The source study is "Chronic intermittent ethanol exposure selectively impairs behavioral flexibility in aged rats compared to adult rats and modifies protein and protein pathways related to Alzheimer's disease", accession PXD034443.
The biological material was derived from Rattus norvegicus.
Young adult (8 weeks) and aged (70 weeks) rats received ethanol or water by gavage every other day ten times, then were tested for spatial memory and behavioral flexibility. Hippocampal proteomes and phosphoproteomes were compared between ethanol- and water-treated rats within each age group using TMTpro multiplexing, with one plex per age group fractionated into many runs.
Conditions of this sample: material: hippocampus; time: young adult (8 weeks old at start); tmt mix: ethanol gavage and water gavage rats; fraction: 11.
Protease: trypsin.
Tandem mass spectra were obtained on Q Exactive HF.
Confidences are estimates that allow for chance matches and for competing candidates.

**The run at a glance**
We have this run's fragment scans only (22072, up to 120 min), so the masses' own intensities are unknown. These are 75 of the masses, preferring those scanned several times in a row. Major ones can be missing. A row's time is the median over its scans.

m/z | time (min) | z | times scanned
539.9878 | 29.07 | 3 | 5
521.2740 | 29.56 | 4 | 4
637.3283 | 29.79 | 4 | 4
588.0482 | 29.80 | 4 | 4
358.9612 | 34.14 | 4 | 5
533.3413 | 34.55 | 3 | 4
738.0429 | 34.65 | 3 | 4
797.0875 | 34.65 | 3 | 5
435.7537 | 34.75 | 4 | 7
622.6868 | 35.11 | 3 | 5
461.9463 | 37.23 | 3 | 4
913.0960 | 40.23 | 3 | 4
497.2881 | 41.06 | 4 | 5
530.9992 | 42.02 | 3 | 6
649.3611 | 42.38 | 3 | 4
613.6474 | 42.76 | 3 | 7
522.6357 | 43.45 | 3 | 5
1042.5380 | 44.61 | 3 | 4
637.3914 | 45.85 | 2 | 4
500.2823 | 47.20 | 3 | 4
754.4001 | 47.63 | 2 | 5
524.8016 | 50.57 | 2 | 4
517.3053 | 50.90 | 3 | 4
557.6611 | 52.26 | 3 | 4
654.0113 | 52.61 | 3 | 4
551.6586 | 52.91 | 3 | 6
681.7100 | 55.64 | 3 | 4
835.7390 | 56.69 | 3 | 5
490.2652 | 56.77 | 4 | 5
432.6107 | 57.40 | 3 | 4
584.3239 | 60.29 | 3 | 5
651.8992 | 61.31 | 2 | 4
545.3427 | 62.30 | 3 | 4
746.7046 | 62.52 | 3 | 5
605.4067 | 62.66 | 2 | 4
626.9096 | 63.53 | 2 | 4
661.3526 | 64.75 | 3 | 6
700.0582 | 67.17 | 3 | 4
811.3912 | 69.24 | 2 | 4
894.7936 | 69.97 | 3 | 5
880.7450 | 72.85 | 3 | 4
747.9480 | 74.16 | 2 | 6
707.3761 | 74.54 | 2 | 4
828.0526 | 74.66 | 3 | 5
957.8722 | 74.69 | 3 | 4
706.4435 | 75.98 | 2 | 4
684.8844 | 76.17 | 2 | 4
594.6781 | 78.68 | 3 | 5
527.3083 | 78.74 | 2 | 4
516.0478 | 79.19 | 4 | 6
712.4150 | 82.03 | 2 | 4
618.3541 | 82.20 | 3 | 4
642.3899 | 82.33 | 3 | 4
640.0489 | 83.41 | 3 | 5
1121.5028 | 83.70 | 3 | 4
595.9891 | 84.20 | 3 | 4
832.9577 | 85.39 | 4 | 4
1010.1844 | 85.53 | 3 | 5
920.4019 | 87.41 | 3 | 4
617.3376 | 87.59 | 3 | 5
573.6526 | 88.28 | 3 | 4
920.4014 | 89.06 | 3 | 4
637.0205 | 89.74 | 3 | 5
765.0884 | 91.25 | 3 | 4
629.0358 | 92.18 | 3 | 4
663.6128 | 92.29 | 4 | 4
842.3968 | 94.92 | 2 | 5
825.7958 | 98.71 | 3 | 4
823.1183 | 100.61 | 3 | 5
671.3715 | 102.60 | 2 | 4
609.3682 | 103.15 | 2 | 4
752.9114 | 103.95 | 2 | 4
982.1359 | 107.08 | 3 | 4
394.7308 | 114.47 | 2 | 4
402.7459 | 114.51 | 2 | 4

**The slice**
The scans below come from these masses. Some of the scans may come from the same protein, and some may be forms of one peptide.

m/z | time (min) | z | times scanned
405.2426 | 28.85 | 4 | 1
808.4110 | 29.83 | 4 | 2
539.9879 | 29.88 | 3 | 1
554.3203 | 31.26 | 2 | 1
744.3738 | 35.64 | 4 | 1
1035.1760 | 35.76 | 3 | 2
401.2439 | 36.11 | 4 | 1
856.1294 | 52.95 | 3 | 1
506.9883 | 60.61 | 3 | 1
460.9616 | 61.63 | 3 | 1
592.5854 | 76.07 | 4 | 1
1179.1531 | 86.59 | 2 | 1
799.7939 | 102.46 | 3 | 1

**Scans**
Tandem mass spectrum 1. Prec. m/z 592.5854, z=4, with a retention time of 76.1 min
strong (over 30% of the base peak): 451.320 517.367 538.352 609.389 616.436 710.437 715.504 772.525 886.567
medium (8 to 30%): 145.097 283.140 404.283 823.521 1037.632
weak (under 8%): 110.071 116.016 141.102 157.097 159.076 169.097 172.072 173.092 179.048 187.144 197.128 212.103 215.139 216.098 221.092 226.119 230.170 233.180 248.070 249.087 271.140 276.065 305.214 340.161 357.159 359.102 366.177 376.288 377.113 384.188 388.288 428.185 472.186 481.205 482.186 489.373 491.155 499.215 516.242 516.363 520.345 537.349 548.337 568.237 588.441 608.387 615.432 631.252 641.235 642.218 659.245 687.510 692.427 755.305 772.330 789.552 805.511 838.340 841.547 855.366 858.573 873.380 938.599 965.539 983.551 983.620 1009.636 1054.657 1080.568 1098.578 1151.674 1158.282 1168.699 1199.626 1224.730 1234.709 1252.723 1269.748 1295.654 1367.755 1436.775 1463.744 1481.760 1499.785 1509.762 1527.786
Suggested sequence: (tmtpro)-VIVVGNPANTN(deam)C(cam)LTASK(tmtpro)
Certainty: very high
From: Malate dehydrogenase, cytoplasmic (Mdh1, O88989)
Fragment assignments: {"451.320": "y1", "538.352": "y2", "609.389": "y3", "710.437": "y4", "823.521": "y5", "983.551": "y6", "1098.578": "y7", "1199.626": "y8", "1481.760": "y11", "404.283": "b1", "517.367": "b2", "616.436": "b3", "715.504": "b4", "772.525": "b5", "886.567": "b6", "983.620": "b7", "1054.657": "b8", "1168.699": "b9", "1269.748": "b10", "520.345": "y2-H2O", "692.427": "y4-H2O", "805.511": "y5-H2O", "965.539": "y6-H2O", "1080.568": "y7-H2O", "1295.654": "y9-H2O", "1463.744": "y11-H2O", "1037.632": "b8-NH3", "1151.674": "b9-NH3", "1252.723": "b10-NH3", "1367.755": "b11-NH3", "1527.786": "b12-NH3", "376.288": "a1", "489.373": "a2", "588.441": "a3", "687.510": "a4", "858.573": "a6", "141.102": "internal PA-CO", "145.097": "internal TA-CO", "157.097": "internal VG", "159.076": "internal AS", "169.097": "internal PA", "172.072": "internal GN", "173.092": "internal TA", "187.144": "internal LT-CO", "197.128": "internal LT-H2O", "212.103": "internal NP", "215.139": "internal LT", "216.098": "internal NT", "248.070": "internal N(deam)C(cam)-CO", "271.140": "internal VGN", "276.065": "internal N(deam)C(cam)", "283.140": "internal NPA", "340.161": "internal GNPA", "359.102": "internal TN(deam)C(cam)-H2O", "377.113": "internal TN(deam)C(cam)", "384.188": "internal PANT", "491.155": "internal NTN(deam)C(cam)", "499.215": "internal PANTN(deam)", "659.245": "internal PANTN(deam)C(cam)", "305.214": "cleaved tag"}

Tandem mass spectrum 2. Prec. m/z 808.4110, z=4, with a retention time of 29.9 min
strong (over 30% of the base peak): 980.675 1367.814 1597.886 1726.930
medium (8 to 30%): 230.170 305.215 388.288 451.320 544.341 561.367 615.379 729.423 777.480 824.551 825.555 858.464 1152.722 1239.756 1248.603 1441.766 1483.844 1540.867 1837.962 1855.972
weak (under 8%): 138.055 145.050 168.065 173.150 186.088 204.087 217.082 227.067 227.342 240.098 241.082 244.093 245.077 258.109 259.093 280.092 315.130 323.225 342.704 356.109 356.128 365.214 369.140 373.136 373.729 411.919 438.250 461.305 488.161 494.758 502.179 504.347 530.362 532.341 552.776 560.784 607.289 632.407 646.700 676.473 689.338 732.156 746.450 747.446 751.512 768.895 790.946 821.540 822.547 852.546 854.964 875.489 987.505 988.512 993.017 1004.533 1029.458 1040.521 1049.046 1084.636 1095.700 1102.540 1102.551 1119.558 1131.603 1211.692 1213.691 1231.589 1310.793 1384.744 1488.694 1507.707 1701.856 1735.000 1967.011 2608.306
Suggested sequence: QK(tmtpro)ANEEDEQEEGGDGASGDPK(tmtpro)K(tmtpro)
Certainty: very high
From: 28 kDa heat- and acid-stable phosphoprotein (Pdap1, Q62785)
Fragment assignments: {"451.320": "y1", "980.675": "y3", "1095.700": "y4", "1152.722": "y5", "1239.756": "y6", "1310.793": "y7", "1367.814": "y8", "561.367": "b2", "632.407": "b3", "746.450": "b4", "373.729": "b4++", "875.489": "b5", "438.250": "b5++", "1004.533": "b6", "1119.558": "b7", "1248.603": "b8", "544.341": "b2-NH3", "615.379": "b3-NH3", "729.423": "b4-NH3", "365.214": "b4-NH3++", "858.464": "b5-NH3", "987.505": "b6-NH3", "1102.540": "b7-NH3", "186.088": "internal AN", "217.082": "internal ED-CO", "227.067": "internal ED-H2O", "240.098": "internal EQ-H2O", "241.082": "internal EE-H2O", "244.093": "internal NE", "245.077": "internal ED", "258.109": "internal EQ", "259.093": "internal EE", "315.130": "internal ANE", "373.136": "internal NEE", "488.161": "internal NEED", "502.179": "internal EDEQ", "504.347": "internal K(tmtpro)A", "530.362": "internal PK(tmtpro)", "305.215": "cleaved tag"}

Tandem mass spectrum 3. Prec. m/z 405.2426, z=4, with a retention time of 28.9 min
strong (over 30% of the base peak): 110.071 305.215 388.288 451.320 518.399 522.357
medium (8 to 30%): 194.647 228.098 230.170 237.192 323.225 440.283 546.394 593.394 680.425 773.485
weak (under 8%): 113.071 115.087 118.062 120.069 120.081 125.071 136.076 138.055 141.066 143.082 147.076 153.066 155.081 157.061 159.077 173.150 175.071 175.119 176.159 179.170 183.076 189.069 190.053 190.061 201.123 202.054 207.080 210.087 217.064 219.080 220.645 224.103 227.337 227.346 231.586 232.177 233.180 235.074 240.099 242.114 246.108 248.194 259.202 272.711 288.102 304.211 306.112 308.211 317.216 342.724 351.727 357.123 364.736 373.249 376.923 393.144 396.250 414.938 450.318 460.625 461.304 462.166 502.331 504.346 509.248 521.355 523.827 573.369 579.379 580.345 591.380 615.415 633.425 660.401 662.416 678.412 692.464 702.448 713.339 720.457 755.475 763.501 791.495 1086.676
Suggested sequence: K(tmtpro)LSSAM(ox)SAAK(tmtpro)
Certainty: moderate
Also possible: (tmtpro)-KLSSAM(ox)SAAK(tmtpro) [very low]
Same sequence; the site is what is uncertain.
From: Malate dehydrogenase, cytoplasmic (Mdh1, O88989)
Fragment assignments for the leading candidate: {"451.320": "y1", "522.357": "y2", "593.394": "y3", "680.425": "y4", "546.394": "b2", "633.425": "b3", "317.216": "b3++", "720.457": "b4", "791.495": "b5", "396.250": "b5++", "504.346": "y2-H2O", "662.416": "y4-H2O", "615.415": "b3-H2O", "308.211": "b3-H2O++", "702.448": "b4-H2O", "351.727": "b4-H2O++", "773.485": "b5-H2O", "518.399": "a2", "692.464": "a4", "763.501": "a5", "115.087": "internal AA-CO", "141.066": "internal SA-H2O", "143.082": "internal AA", "147.076": "internal SS-CO", "157.061": "internal SS-H2O", "159.077": "internal SA", "175.071": "internal SS", "201.123": "internal LS", "207.080": "internal M(ox)S-CO", "217.064": "internal M(ox)S-H2O", "219.080": "internal AM(ox)", "228.098": "internal SSA-H2O", "235.074": "internal M(ox)S", "246.108": "internal SSA", "288.102": "internal SAM(ox)-H2O", "306.112": "internal SAM(ox)", "393.144": "internal SSAM(ox)", "305.215": "cleaved tag"}

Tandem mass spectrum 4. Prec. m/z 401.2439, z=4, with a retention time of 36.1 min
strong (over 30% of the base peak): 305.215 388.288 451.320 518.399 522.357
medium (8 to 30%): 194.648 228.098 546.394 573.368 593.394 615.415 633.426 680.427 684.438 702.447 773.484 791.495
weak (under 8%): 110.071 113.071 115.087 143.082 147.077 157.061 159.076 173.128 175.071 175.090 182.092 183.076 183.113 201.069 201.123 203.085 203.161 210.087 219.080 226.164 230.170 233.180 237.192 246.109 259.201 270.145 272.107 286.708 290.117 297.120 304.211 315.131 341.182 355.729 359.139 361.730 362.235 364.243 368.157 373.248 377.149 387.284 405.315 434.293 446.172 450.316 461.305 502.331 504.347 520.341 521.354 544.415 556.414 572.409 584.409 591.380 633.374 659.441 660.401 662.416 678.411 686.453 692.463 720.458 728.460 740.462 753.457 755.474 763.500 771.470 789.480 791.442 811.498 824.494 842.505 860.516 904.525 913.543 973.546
Suggested sequence: K(tmtpro)LSSAMSAAK(tmtpro)
Certainty: high
Also possible: (tmtpro)-KLSSAMSAAK(tmtpro) [very low]
Same sequence; the site is what is uncertain.
From: Malate dehydrogenase, cytoplasmic (Mdh1, O88989)
Fragment assignments for the leading candidate: {"451.320": "y1", "226.164": "y1++", "522.357": "y2", "593.394": "y3", "680.427": "y4", "546.394": "b2", "633.426": "b3", "720.458": "b4", "791.495": "b5", "434.293": "y1-NH3", "504.347": "y2-H2O", "662.416": "y4-H2O", "615.415": "b3-H2O", "702.447": "b4-H2O", "773.484": "b5-H2O", "904.525": "b6-H2O", "405.315": "a1", "518.399": "a2", "692.463": "a4", "763.500": "a5", "115.087": "internal AA-CO", "143.082": "internal AA", "147.077": "internal SS-CO", "157.061": "internal SS-H2O", "159.076": "internal SA", "173.128": "internal LS-CO", "175.071": "internal SS", "175.090": "internal AM-CO", "183.113": "internal LS-H2O", "201.069": "internal MS-H2O", "201.123": "internal LS", "203.085": "internal AM", "219.080": "internal MS", "228.098": "internal SSA-H2O", "246.109": "internal SSA", "272.107": "internal SAM-H2O", "290.117": "internal SAM", "377.149": "internal SSAM", "305.215": "cleaved tag"}

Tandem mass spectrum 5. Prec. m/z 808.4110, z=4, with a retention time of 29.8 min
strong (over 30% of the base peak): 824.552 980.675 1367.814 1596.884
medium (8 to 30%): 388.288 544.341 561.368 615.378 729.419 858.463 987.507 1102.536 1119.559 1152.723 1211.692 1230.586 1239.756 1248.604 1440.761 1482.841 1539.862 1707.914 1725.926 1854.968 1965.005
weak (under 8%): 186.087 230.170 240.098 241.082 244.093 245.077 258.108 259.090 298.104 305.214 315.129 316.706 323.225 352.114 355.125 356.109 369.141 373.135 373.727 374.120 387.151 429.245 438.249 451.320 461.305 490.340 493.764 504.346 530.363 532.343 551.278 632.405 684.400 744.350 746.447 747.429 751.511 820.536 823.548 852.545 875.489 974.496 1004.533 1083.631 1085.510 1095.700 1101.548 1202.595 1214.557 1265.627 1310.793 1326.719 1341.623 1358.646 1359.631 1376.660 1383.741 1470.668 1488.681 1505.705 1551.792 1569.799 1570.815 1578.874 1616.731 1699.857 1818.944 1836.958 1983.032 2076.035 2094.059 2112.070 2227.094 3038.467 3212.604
The same precursor as scan 2 and at about the same time. Recurring here: that scan's b8, y1, y3, y4, y5, y6, y7 and y8.
Suggested sequence: QK(tmtpro)ANEEDEQEEGGDGASGDPK(tmtpro)K(tmtpro)
Certainty: very high
From: 28 kDa heat- and acid-stable phosphoprotein (Pdap1, Q62785)
Fragment assignments: {"451.320": "y1", "980.675": "y3", "1095.700": "y4", "1152.723": "y5", "1239.756": "y6", "1310.793": "y7", "1367.814": "y8", "1482.841": "y9", "1539.862": "y10", "1596.884": "y11", "1725.926": "y12", "1854.968": "y13", "1983.032": "y14", "2112.070": "y15", "2227.094": "y16", "1551.792": "y21++", "561.368": "b2", "632.405": "b3", "316.706": "b3++", "746.447": "b4", "373.727": "b4++", "875.489": "b5", "438.249": "b5++", "1004.533": "b6", "1119.559": "b7", "1248.604": "b8", "1376.660": "b9", "1505.705": "b10", "1578.874": "y11-H2O", "1707.914": "y12-H2O", "1836.958": "y13-H2O", "1965.005": "y14-H2O", "2094.059": "y15-H2O", "544.341": "b2-NH3", "615.378": "b3-NH3", "729.419": "b4-NH3", "858.463": "b5-NH3", "429.245": "b5-H2O++", "987.507": "b6-NH3", "493.764": "b6-H2O++", "1101.548": "b7-H2O", "1102.536": "b7-NH3", "551.278": "b7-H2O++", "1230.586": "b8-H2O", "1358.646": "b9-H2O", "1359.631": "b9-NH3", "1488.681": "b10-NH3", "744.350": "b10-H2O++", "1616.731": "b11-H2O", "186.087": "internal AN", "240.098": "internal EQ-H2O", "241.082": "internal EE-H2O", "244.093": "internal NE", "245.077": "internal ED", "258.108": "internal EQ", "259.090": "internal EE", "315.129": "internal ANE", "355.125": "internal NEE-H2O", "356.109": "internal EED-H2O", "369.141": "internal EQE-H2O", "373.135": "internal NEE", "374.120": "internal EED", "387.151": "internal EQE", "504.346": "internal K(tmtpro)A", "530.363": "internal PK(tmtpro)", "747.429": "internal K(tmtpro)ANE", "305.214": "cleaved tag"}

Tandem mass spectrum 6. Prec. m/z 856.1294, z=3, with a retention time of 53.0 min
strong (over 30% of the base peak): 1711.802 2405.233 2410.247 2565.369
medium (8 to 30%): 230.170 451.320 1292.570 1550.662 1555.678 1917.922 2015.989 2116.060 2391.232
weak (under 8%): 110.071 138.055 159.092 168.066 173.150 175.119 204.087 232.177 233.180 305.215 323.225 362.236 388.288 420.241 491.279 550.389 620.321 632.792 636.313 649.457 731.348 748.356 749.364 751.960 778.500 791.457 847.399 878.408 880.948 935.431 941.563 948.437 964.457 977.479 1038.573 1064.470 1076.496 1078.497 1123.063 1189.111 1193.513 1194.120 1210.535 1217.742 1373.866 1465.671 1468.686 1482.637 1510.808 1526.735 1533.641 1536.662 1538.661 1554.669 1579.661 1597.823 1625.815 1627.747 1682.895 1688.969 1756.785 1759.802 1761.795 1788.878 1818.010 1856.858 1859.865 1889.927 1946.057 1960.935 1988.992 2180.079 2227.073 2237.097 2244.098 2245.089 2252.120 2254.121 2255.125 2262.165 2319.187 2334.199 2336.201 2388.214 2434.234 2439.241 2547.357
Suggested sequence: (tmtpro)-GEEEEGEEK(tmtpro)YEVVK(tmtpro)
Certainty: very high
From: Zinc finger protein 771 (Zfp771, F1M1R7)
Fragment assignments: {"451.320": "y1", "550.389": "y2", "649.457": "y3", "778.500": "y4", "941.563": "y5", "1373.866": "y6", "751.960": "y7++", "1688.969": "y9", "1818.010": "y10", "362.236": "b1", "491.279": "b2", "620.321": "b3", "749.364": "b4", "878.408": "b5", "935.431": "b6", "1064.470": "b7", "1193.513": "b8", "1625.815": "b9", "1788.878": "b10", "1917.922": "b11", "2116.060": "b13", "731.348": "b4-H2O", "1597.823": "a9", "1889.927": "a11", "305.215": "cleaved tag"}

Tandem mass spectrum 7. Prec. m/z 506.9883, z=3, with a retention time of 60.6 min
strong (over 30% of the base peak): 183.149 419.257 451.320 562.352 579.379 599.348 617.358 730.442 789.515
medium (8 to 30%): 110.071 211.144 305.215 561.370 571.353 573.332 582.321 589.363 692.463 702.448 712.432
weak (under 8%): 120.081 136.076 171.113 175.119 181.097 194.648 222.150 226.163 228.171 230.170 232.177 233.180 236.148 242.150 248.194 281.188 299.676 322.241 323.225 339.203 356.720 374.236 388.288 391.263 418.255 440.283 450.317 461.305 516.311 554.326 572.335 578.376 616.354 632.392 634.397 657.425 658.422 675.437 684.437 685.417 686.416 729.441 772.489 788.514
Suggested sequence: (tmtpro)-NPTIPIQK(tmtpro)
Certainty: very high
From: Glycylpeptide N-tetradecanoyltransferase (Nmt2, A0A8I5ZLL5)
Fragment assignments: {"451.320": "y1", "226.163": "y1++", "579.379": "y2", "692.463": "y3", "789.515": "y4", "419.257": "b1", "516.311": "b2", "617.358": "b3", "730.442": "b4", "561.370": "y2-H2O", "562.352": "y2-NH3", "675.437": "y3-NH3", "772.489": "y4-NH3", "599.348": "b3-H2O", "712.432": "b4-H2O", "391.263": "a1", "589.363": "a3", "702.448": "a4", "183.149": "internal IP-CO", "211.144": "internal IP", "242.150": "internal IQ", "339.203": "internal PIQ", "305.215": "cleaved tag"}

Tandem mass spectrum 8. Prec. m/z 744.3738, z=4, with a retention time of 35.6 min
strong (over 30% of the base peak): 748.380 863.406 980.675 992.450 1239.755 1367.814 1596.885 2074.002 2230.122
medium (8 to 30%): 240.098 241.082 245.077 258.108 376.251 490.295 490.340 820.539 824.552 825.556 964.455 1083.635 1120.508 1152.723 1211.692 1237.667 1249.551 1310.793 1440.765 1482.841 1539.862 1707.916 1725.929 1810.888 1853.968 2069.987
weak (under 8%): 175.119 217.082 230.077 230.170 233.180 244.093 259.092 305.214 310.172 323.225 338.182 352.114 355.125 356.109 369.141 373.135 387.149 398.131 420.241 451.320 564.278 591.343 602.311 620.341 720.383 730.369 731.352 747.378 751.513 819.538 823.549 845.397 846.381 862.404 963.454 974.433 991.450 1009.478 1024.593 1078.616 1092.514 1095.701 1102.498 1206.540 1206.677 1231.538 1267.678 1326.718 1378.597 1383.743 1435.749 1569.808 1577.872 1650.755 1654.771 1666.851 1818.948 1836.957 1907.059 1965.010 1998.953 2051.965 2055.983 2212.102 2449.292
Relative to scan 2, this peptide measures about 256.15 Da lighter. The peaks in common include that scan's y1, y3, y4, y5, y6, y7 and y8. Moved by the same mass: that scan's b3 to 376.251 (b1 here), b4 to 490.295 (b2 here), b6 to 748.380 (b4 here), b7 to 863.406 (b5 here), b8 to 992.450 (b6 here).
Suggested sequence: (tmtpro)-ANEEDEQEEGGDGASGDPK(tmtpro)K(tmtpro)
Certainty: very high
From: 28 kDa heat- and acid-stable phosphoprotein (Pdap1, Q62785)
Fragment assignments: {"451.320": "y1", "980.675": "y3", "1095.701": "y4", "1152.723": "y5", "1239.755": "y6", "1310.793": "y7", "1367.814": "y8", "1482.841": "y9", "1539.862": "y10", "1596.885": "y11", "1725.929": "y12", "376.251": "b1", "490.295": "b2", "748.380": "b4", "863.406": "b5", "992.450": "b6", "1120.508": "b7", "1249.551": "b8", "1378.597": "b9", "1707.916": "y12-H2O", "1836.957": "y13-H2O", "1965.010": "y14-H2O", "602.311": "b3-NH3", "730.369": "b4-H2O", "731.352": "b4-NH3", "845.397": "b5-H2O", "846.381": "b5-NH3", "974.433": "b6-H2O", "1102.498": "b7-H2O", "1231.538": "b8-H2O", "591.343": "a3", "720.383": "a4", "964.455": "a6", "1092.514": "a7", "217.082": "internal ED-CO", "230.077": "internal GGD", "240.098": "internal EQ-H2O", "241.082": "internal EE-H2O", "244.093": "internal NE", "245.077": "internal ED", "258.108": "internal EQ", "259.092": "internal EE", "355.125": "internal NEE-H2O", "369.141": "internal EQE-H2O", "373.135": "internal NEE", "387.149": "internal EQE", "305.214": "cleaved tag"}

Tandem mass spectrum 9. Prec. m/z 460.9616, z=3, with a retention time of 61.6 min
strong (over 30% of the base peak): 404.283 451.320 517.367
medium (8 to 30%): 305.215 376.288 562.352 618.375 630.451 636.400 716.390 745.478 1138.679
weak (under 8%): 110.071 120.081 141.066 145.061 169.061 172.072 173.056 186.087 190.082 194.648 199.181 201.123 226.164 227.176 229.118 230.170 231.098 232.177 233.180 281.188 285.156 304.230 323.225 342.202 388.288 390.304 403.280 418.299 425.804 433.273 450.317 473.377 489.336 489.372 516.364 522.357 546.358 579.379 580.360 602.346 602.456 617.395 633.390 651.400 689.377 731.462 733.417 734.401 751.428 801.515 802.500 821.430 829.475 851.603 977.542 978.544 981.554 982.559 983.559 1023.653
Suggested sequence: (tmtpro)-VLLDGQK(tmtpro)
Certainty: very high
From: Similar to CLIP-170-related protein (Predicted) (Clip3, A6J9W1)
Fragment assignments: {"451.320": "y1", "226.164": "y1++", "579.379": "y2", "636.400": "y3", "751.428": "y4", "404.283": "b1", "517.367": "b2", "630.451": "b3", "745.478": "b4", "802.500": "b5", "562.352": "y2-NH3", "733.417": "y4-H2O", "734.401": "y4-NH3", "376.288": "a1", "489.372": "a2", "602.456": "a3", "145.061": "internal DG-CO", "173.056": "internal DG", "186.087": "internal GQ", "199.181": "internal LL-CO", "201.123": "internal LD-CO", "227.176": "internal LL", "229.118": "internal LD", "342.202": "internal LLD", "305.215": "cleaved tag"}

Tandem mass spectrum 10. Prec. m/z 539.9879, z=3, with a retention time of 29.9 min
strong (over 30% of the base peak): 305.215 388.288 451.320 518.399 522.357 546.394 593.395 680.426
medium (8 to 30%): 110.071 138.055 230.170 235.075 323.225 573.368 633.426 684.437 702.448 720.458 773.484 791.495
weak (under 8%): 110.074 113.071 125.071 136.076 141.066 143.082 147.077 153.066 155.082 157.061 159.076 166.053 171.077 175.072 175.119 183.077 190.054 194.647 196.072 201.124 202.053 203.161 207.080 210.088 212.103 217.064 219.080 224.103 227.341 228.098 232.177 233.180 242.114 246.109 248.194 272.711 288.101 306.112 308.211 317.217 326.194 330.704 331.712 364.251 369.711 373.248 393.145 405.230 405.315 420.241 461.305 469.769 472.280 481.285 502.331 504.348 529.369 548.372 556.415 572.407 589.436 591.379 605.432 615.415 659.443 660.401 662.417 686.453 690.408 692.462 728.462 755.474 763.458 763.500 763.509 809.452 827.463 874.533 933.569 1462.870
Against scan 4, this peptide measures about 16.00 Da heavier. Recurring here: scan 4's b2, b3, b4, b5, y1, y2, y3 and y4.
Suggested sequence: K(tmtpro)LSSAM(ox)SAAK(tmtpro)
Certainty: high
From: Malate dehydrogenase, cytoplasmic (Mdh1, O88989)
Fragment assignments: {"451.320": "y1", "522.357": "y2", "593.395": "y3", "680.426": "y4", "827.463": "y5", "546.394": "b2", "633.426": "b3", "317.217": "b3++", "720.458": "b4", "791.495": "b5", "469.769": "b6++", "504.348": "y2-H2O", "662.417": "y4-H2O", "331.712": "y4-H2O++", "763.458": "y5-CH4SO", "809.452": "y5-H2O", "405.230": "y5-H2O++", "529.369": "b2-NH3", "615.415": "b3-H2O", "308.211": "b3-H2O++", "702.448": "b4-H2O", "773.484": "b5-H2O", "874.533": "b6-CH4SO", "405.315": "a1", "518.399": "a2", "605.432": "a3", "692.462": "a4", "763.500": "a5", "141.066": "internal SA-H2O", "143.082": "internal AA", "147.077": "internal SS-CO", "157.061": "internal SS-H2O", "159.076": "internal SA", "175.072": "internal SS", "201.124": "internal LS", "207.080": "internal M(ox)S-CO", "217.064": "internal M(ox)S-H2O", "219.080": "internal AM(ox)", "228.098": "internal SSA-H2O", "235.075": "internal M(ox)S", "246.109": "internal SSA", "288.101": "internal SAM(ox)-H2O", "306.112": "internal SAM(ox)", "393.145": "internal SSAM(ox)", "305.215": "cleaved tag"}

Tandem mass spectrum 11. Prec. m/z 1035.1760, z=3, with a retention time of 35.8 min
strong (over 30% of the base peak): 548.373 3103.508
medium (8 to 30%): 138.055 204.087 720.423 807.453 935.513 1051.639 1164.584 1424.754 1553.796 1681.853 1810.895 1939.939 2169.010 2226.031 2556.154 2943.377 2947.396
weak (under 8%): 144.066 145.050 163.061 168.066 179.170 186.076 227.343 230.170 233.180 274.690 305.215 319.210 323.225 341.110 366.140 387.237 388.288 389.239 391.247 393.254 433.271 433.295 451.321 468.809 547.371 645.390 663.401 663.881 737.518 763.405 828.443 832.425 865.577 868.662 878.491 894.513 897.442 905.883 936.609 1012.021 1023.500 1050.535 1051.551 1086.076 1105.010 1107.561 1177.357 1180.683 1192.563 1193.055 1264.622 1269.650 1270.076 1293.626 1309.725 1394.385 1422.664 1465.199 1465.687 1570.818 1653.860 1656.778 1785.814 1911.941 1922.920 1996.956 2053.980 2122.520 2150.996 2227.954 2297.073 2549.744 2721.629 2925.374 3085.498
Suggested sequence: (tmtpro)-QK(tmtpro)AN(deam)EEDEQEEGGDGASGDPK(tmtpro)
Certainty: very high
From: 28 kDa heat- and acid-stable phosphoprotein (Pdap1, Q62785)
Fragment assignments: {"451.321": "y1", "548.373": "y2", "274.690": "y2++", "663.401": "y3", "720.423": "y4", "807.453": "y5", "878.491": "y6", "935.513": "y7", "1050.535": "y8", "1107.561": "y9", "1164.584": "y10", "1293.626": "y11", "1422.664": "y12", "433.271": "b1", "865.577": "b2", "433.295": "b2++", "936.609": "b3", "468.809": "b3++", "1051.639": "b4", "1180.683": "b5", "1309.725": "b6", "1424.754": "b7", "1553.796": "b8", "1681.853": "b9", "1810.895": "b10", "1939.939": "b11", "1996.956": "b12", "2053.980": "b13", "2169.010": "b14", "2226.031": "b15", "2297.073": "b16", "1192.563": "b17++", "2556.154": "b19", "645.390": "y3-H2O", "832.425": "b9-H2O++", "897.442": "b10-NH3++", "1922.920": "b11-NH3", "2150.996": "b14-H2O", "1105.010": "b15-NH3++", "1270.076": "b19-NH3++", "1653.860": "a9", "1911.941": "a11", "3103.508": "parent", "305.215": "cleaved tag", "1193.055": "b17++ iso1"}

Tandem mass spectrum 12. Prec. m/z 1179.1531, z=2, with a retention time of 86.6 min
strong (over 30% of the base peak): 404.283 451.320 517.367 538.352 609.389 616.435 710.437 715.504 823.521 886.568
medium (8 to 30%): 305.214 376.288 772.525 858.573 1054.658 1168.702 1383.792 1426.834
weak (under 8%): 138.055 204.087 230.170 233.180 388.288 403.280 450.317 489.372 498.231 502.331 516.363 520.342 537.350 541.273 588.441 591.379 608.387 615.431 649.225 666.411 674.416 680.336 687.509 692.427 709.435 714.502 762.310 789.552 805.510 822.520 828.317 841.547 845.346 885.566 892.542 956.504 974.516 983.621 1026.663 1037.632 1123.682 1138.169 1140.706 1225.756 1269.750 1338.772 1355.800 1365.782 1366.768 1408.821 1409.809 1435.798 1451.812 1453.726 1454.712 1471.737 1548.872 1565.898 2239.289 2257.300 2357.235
Against scan 1, the neutral mass is about 10.02 Da lighter. Recurring here: that scan's b8, b9, b10, y1, y2, y3, y4 and y5. Moved by the same mass: scan 1's y11 to 1471.737.
Suggested sequence: (tmtpro)-VIVVGNPANTNC(triox)LTASK(tmtpro)
Certainty: high
From: Malate dehydrogenase, cytoplasmic (Mdh1, O88989)
Fragment assignments: {"451.320": "y1", "538.352": "y2", "609.389": "y3", "710.437": "y4", "823.521": "y5", "974.516": "y6", "1471.737": "y11", "404.283": "b1", "517.367": "b2", "616.435": "b3", "715.504": "b4", "772.525": "b5", "886.568": "b6", "983.621": "b7", "1054.658": "b8", "1168.702": "b9", "1269.750": "b10", "1383.792": "b11", "520.342": "y2-H2O", "591.379": "y3-H2O", "692.427": "y4-H2O", "805.510": "y5-H2O", "956.504": "y6-H2O", "1453.726": "y11-H2O", "1454.712": "y11-NH3", "1037.632": "b8-NH3", "1365.782": "b11-H2O", "1366.768": "b11-NH3", "376.288": "a1", "489.372": "a2", "588.441": "a3", "687.509": "a4", "858.573": "a6", "1026.663": "a8", "1140.706": "a9", "1355.800": "a11", "498.231": "internal PANTN", "649.225": "internal PANTNC(triox)", "305.214": "cleaved tag"}

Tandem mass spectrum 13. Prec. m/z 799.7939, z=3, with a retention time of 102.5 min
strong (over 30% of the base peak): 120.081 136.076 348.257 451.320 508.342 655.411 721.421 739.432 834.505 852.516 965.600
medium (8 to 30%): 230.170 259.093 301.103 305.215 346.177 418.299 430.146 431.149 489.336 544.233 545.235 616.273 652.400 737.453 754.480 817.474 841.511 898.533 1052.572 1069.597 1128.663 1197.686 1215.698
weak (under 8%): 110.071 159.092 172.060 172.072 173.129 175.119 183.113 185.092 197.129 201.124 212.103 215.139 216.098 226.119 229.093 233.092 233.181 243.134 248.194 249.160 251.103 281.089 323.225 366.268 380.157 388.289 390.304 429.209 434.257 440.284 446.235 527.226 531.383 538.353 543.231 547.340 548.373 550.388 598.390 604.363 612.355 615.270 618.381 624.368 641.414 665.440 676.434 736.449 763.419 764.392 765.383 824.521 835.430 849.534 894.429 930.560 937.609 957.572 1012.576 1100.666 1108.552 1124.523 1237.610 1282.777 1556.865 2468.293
Suggested sequence: (tmtpro)-IAYSLLYSIGNGSVFGK(tmtpro)
Certainty: very high
From: Malate dehydrogenase, cytoplasmic (Mdh1, O88989)
Fragment assignments: {"451.320": "y1", "508.342": "y2", "655.411": "y3", "754.480": "y4", "841.511": "y5", "898.533": "y6", "1012.576": "y7", "1069.597": "y8", "418.299": "b1", "489.336": "b2", "652.400": "b3", "739.432": "b4", "852.516": "b5", "965.600": "b6", "1128.663": "b7", "1215.698": "b8", "1556.865": "b12", "737.453": "y4-NH3", "1052.572": "y8-NH3", "721.421": "b4-H2O", "834.505": "b5-H2O", "1197.686": "b8-H2O", "390.304": "a1", "824.521": "a5", "937.609": "a6", "1100.666": "a7", "172.072": "internal GN", "173.129": "internal SL-CO", "183.113": "internal SL-H2O", "201.124": "internal SL", "229.093": "internal GNG", "233.092": "internal YS-H2O", "251.103": "internal YS", "120.081": "imm(F)", "136.076": "imm(Y)", "305.215": "cleaved tag"}

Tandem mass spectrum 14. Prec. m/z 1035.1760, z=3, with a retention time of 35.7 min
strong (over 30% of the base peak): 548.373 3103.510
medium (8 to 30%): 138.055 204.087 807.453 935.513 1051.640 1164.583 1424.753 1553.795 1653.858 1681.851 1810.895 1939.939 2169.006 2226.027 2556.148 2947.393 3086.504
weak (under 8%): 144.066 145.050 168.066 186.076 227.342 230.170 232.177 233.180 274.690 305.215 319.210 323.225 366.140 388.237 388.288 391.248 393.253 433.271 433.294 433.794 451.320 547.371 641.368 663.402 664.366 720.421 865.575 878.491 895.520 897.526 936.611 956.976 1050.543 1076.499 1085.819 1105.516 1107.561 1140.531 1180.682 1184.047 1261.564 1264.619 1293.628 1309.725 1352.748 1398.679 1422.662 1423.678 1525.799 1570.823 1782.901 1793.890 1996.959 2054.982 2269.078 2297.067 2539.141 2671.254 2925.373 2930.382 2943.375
Same precursor as scan 11 and at about the same time. Shared peaks include scan 11's y5, y6, y7, y8, y9, y10, y11 and y12.
Suggested sequence: (tmtpro)-QK(tmtpro)AN(deam)EEDEQEEGGDGASGDPK(tmtpro)
Certainty: very high
From: 28 kDa heat- and acid-stable phosphoprotein (Pdap1, Q62785)
Fragment assignments: {"451.320": "y1", "548.373": "y2", "274.690": "y2++", "663.402": "y3", "720.421": "y4", "807.453": "y5", "878.491": "y6", "935.513": "y7", "1050.543": "y8", "1107.561": "y9", "1164.583": "y10", "1293.628": "y11", "1422.662": "y12", "2671.254": "y20", "433.271": "b1", "865.575": "b2", "433.294": "b2++", "936.611": "b3", "1051.640": "b4", "1180.682": "b5", "1309.725": "b6", "1424.753": "b7", "1553.795": "b8", "1681.851": "b9", "1810.895": "b10", "1939.939": "b11", "1996.959": "b12", "2169.006": "b14", "2226.027": "b15", "2297.067": "b16", "2556.148": "b19", "1076.499": "b14-NH3++", "1140.531": "b16-NH3++", "1184.047": "b17-NH3++", "2539.141": "b19-NH3", "1525.799": "a8", "1653.858": "a9", "1782.901": "a10", "2269.078": "a16", "3103.510": "parent", "305.215": "cleaved tag", "433.794": "b2++ iso1"}

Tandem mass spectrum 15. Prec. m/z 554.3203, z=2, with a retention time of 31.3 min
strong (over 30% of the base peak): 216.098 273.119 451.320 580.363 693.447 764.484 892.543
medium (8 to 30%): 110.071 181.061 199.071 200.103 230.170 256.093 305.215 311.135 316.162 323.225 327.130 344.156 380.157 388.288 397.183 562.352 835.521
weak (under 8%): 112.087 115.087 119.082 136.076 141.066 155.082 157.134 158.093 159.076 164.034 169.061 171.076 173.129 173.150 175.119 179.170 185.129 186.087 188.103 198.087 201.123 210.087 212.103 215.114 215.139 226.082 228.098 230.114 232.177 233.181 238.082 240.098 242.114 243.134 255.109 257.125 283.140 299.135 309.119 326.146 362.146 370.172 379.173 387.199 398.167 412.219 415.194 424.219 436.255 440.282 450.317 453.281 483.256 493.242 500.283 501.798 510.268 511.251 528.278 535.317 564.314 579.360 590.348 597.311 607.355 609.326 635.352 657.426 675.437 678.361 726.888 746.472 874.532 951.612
Suggested sequence: SQGAALEK(tmtpro)
Certainty: very high
From: Malate dehydrogenase, cytoplasmic (Mdh1, O88989)
Fragment assignments: {"451.320": "y1", "580.363": "y2", "693.447": "y3", "764.484": "y4", "835.521": "y5", "892.543": "y6", "216.098": "b2", "273.119": "b3", "344.156": "b4", "415.194": "b5", "528.278": "b6", "562.352": "y2-H2O", "675.437": "y3-H2O", "746.472": "y4-H2O", "874.532": "y6-H2O", "501.798": "y7-H2O++", "198.087": "b2-H2O", "199.071": "b2-NH3", "255.109": "b3-H2O", "256.093": "b3-NH3", "326.146": "b4-H2O", "327.130": "b4-NH3", "397.183": "b5-H2O", "398.167": "b5-NH3", "510.268": "b6-H2O", "511.251": "b6-NH3", "188.103": "a2", "316.162": "a4", "387.199": "a5", "500.283": "a6", "157.134": "internal AL-CO", "158.093": "internal QG-CO", "185.129": "internal AL", "186.087": "internal QG", "200.103": "internal GAA", "215.139": "internal LE-CO", "243.134": "internal LE", "257.125": "internal QGA", "305.215": "cleaved tag"}

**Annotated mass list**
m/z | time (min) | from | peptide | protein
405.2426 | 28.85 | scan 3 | K(tmtpro)LSSAM(ox)SAAK(tmtpro) (site uncertain) | Mdh1
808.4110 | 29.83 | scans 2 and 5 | QK(tmtpro)ANEEDEQEEGGDGASGDPK(tmtpro)K(tmtpro) | Pdap1
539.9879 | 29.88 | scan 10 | K(tmtpro)LSSAM(ox)SAAK(tmtpro) | Mdh1
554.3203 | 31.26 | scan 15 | SQGAALEK(tmtpro) | Mdh1
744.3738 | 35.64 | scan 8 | (tmtpro)-ANEEDEQEEGGDGASGDPK(tmtpro)K(tmtpro) | Pdap1
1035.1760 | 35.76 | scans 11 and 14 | (tmtpro)-QK(tmtpro)AN(deam)EEDEQEEGGDGASGDPK(tmtpro) | Pdap1
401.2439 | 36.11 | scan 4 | K(tmtpro)LSSAMSAAK(tmtpro) (site uncertain) | Mdh1
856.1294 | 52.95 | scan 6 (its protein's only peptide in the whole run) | (tmtpro)-GEEEEGEEK(tmtpro)YEVVK(tmtpro) | Zfp771 (rests on one peptide)
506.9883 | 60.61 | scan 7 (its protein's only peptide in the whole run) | (tmtpro)-NPTIPIQK(tmtpro) | Nmt2 (rests on one peptide)
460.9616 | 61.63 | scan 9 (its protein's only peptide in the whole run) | (tmtpro)-VLLDGQK(tmtpro) | Clip3 (rests on one peptide)
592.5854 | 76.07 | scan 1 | (tmtpro)-VIVVGNPANTN(deam)C(cam)LTASK(tmtpro) | Mdh1
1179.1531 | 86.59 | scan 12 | (tmtpro)-VIVVGNPANTNC(triox)LTASK(tmtpro) | Mdh1
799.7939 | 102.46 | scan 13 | (tmtpro)-IAYSLLYSIGNGSVFGK(tmtpro) | Mdh1

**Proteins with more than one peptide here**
- Scans 1, 3, 4, 10, 12, 13 and 15: 4 peptides of Malate dehydrogenase, cytoplasmic (Mdh1, O88989). These scans cover residues 16-32, 111-118, 126-142 and 239-248 of its 334 residues.
- Scans 2, 5, 8, 11 and 14: 3 peptides of 28 kDa heat- and acid-stable phosphoprotein (Pdap1, Q62785). These scans cover residues 32-53 of its 181 residues.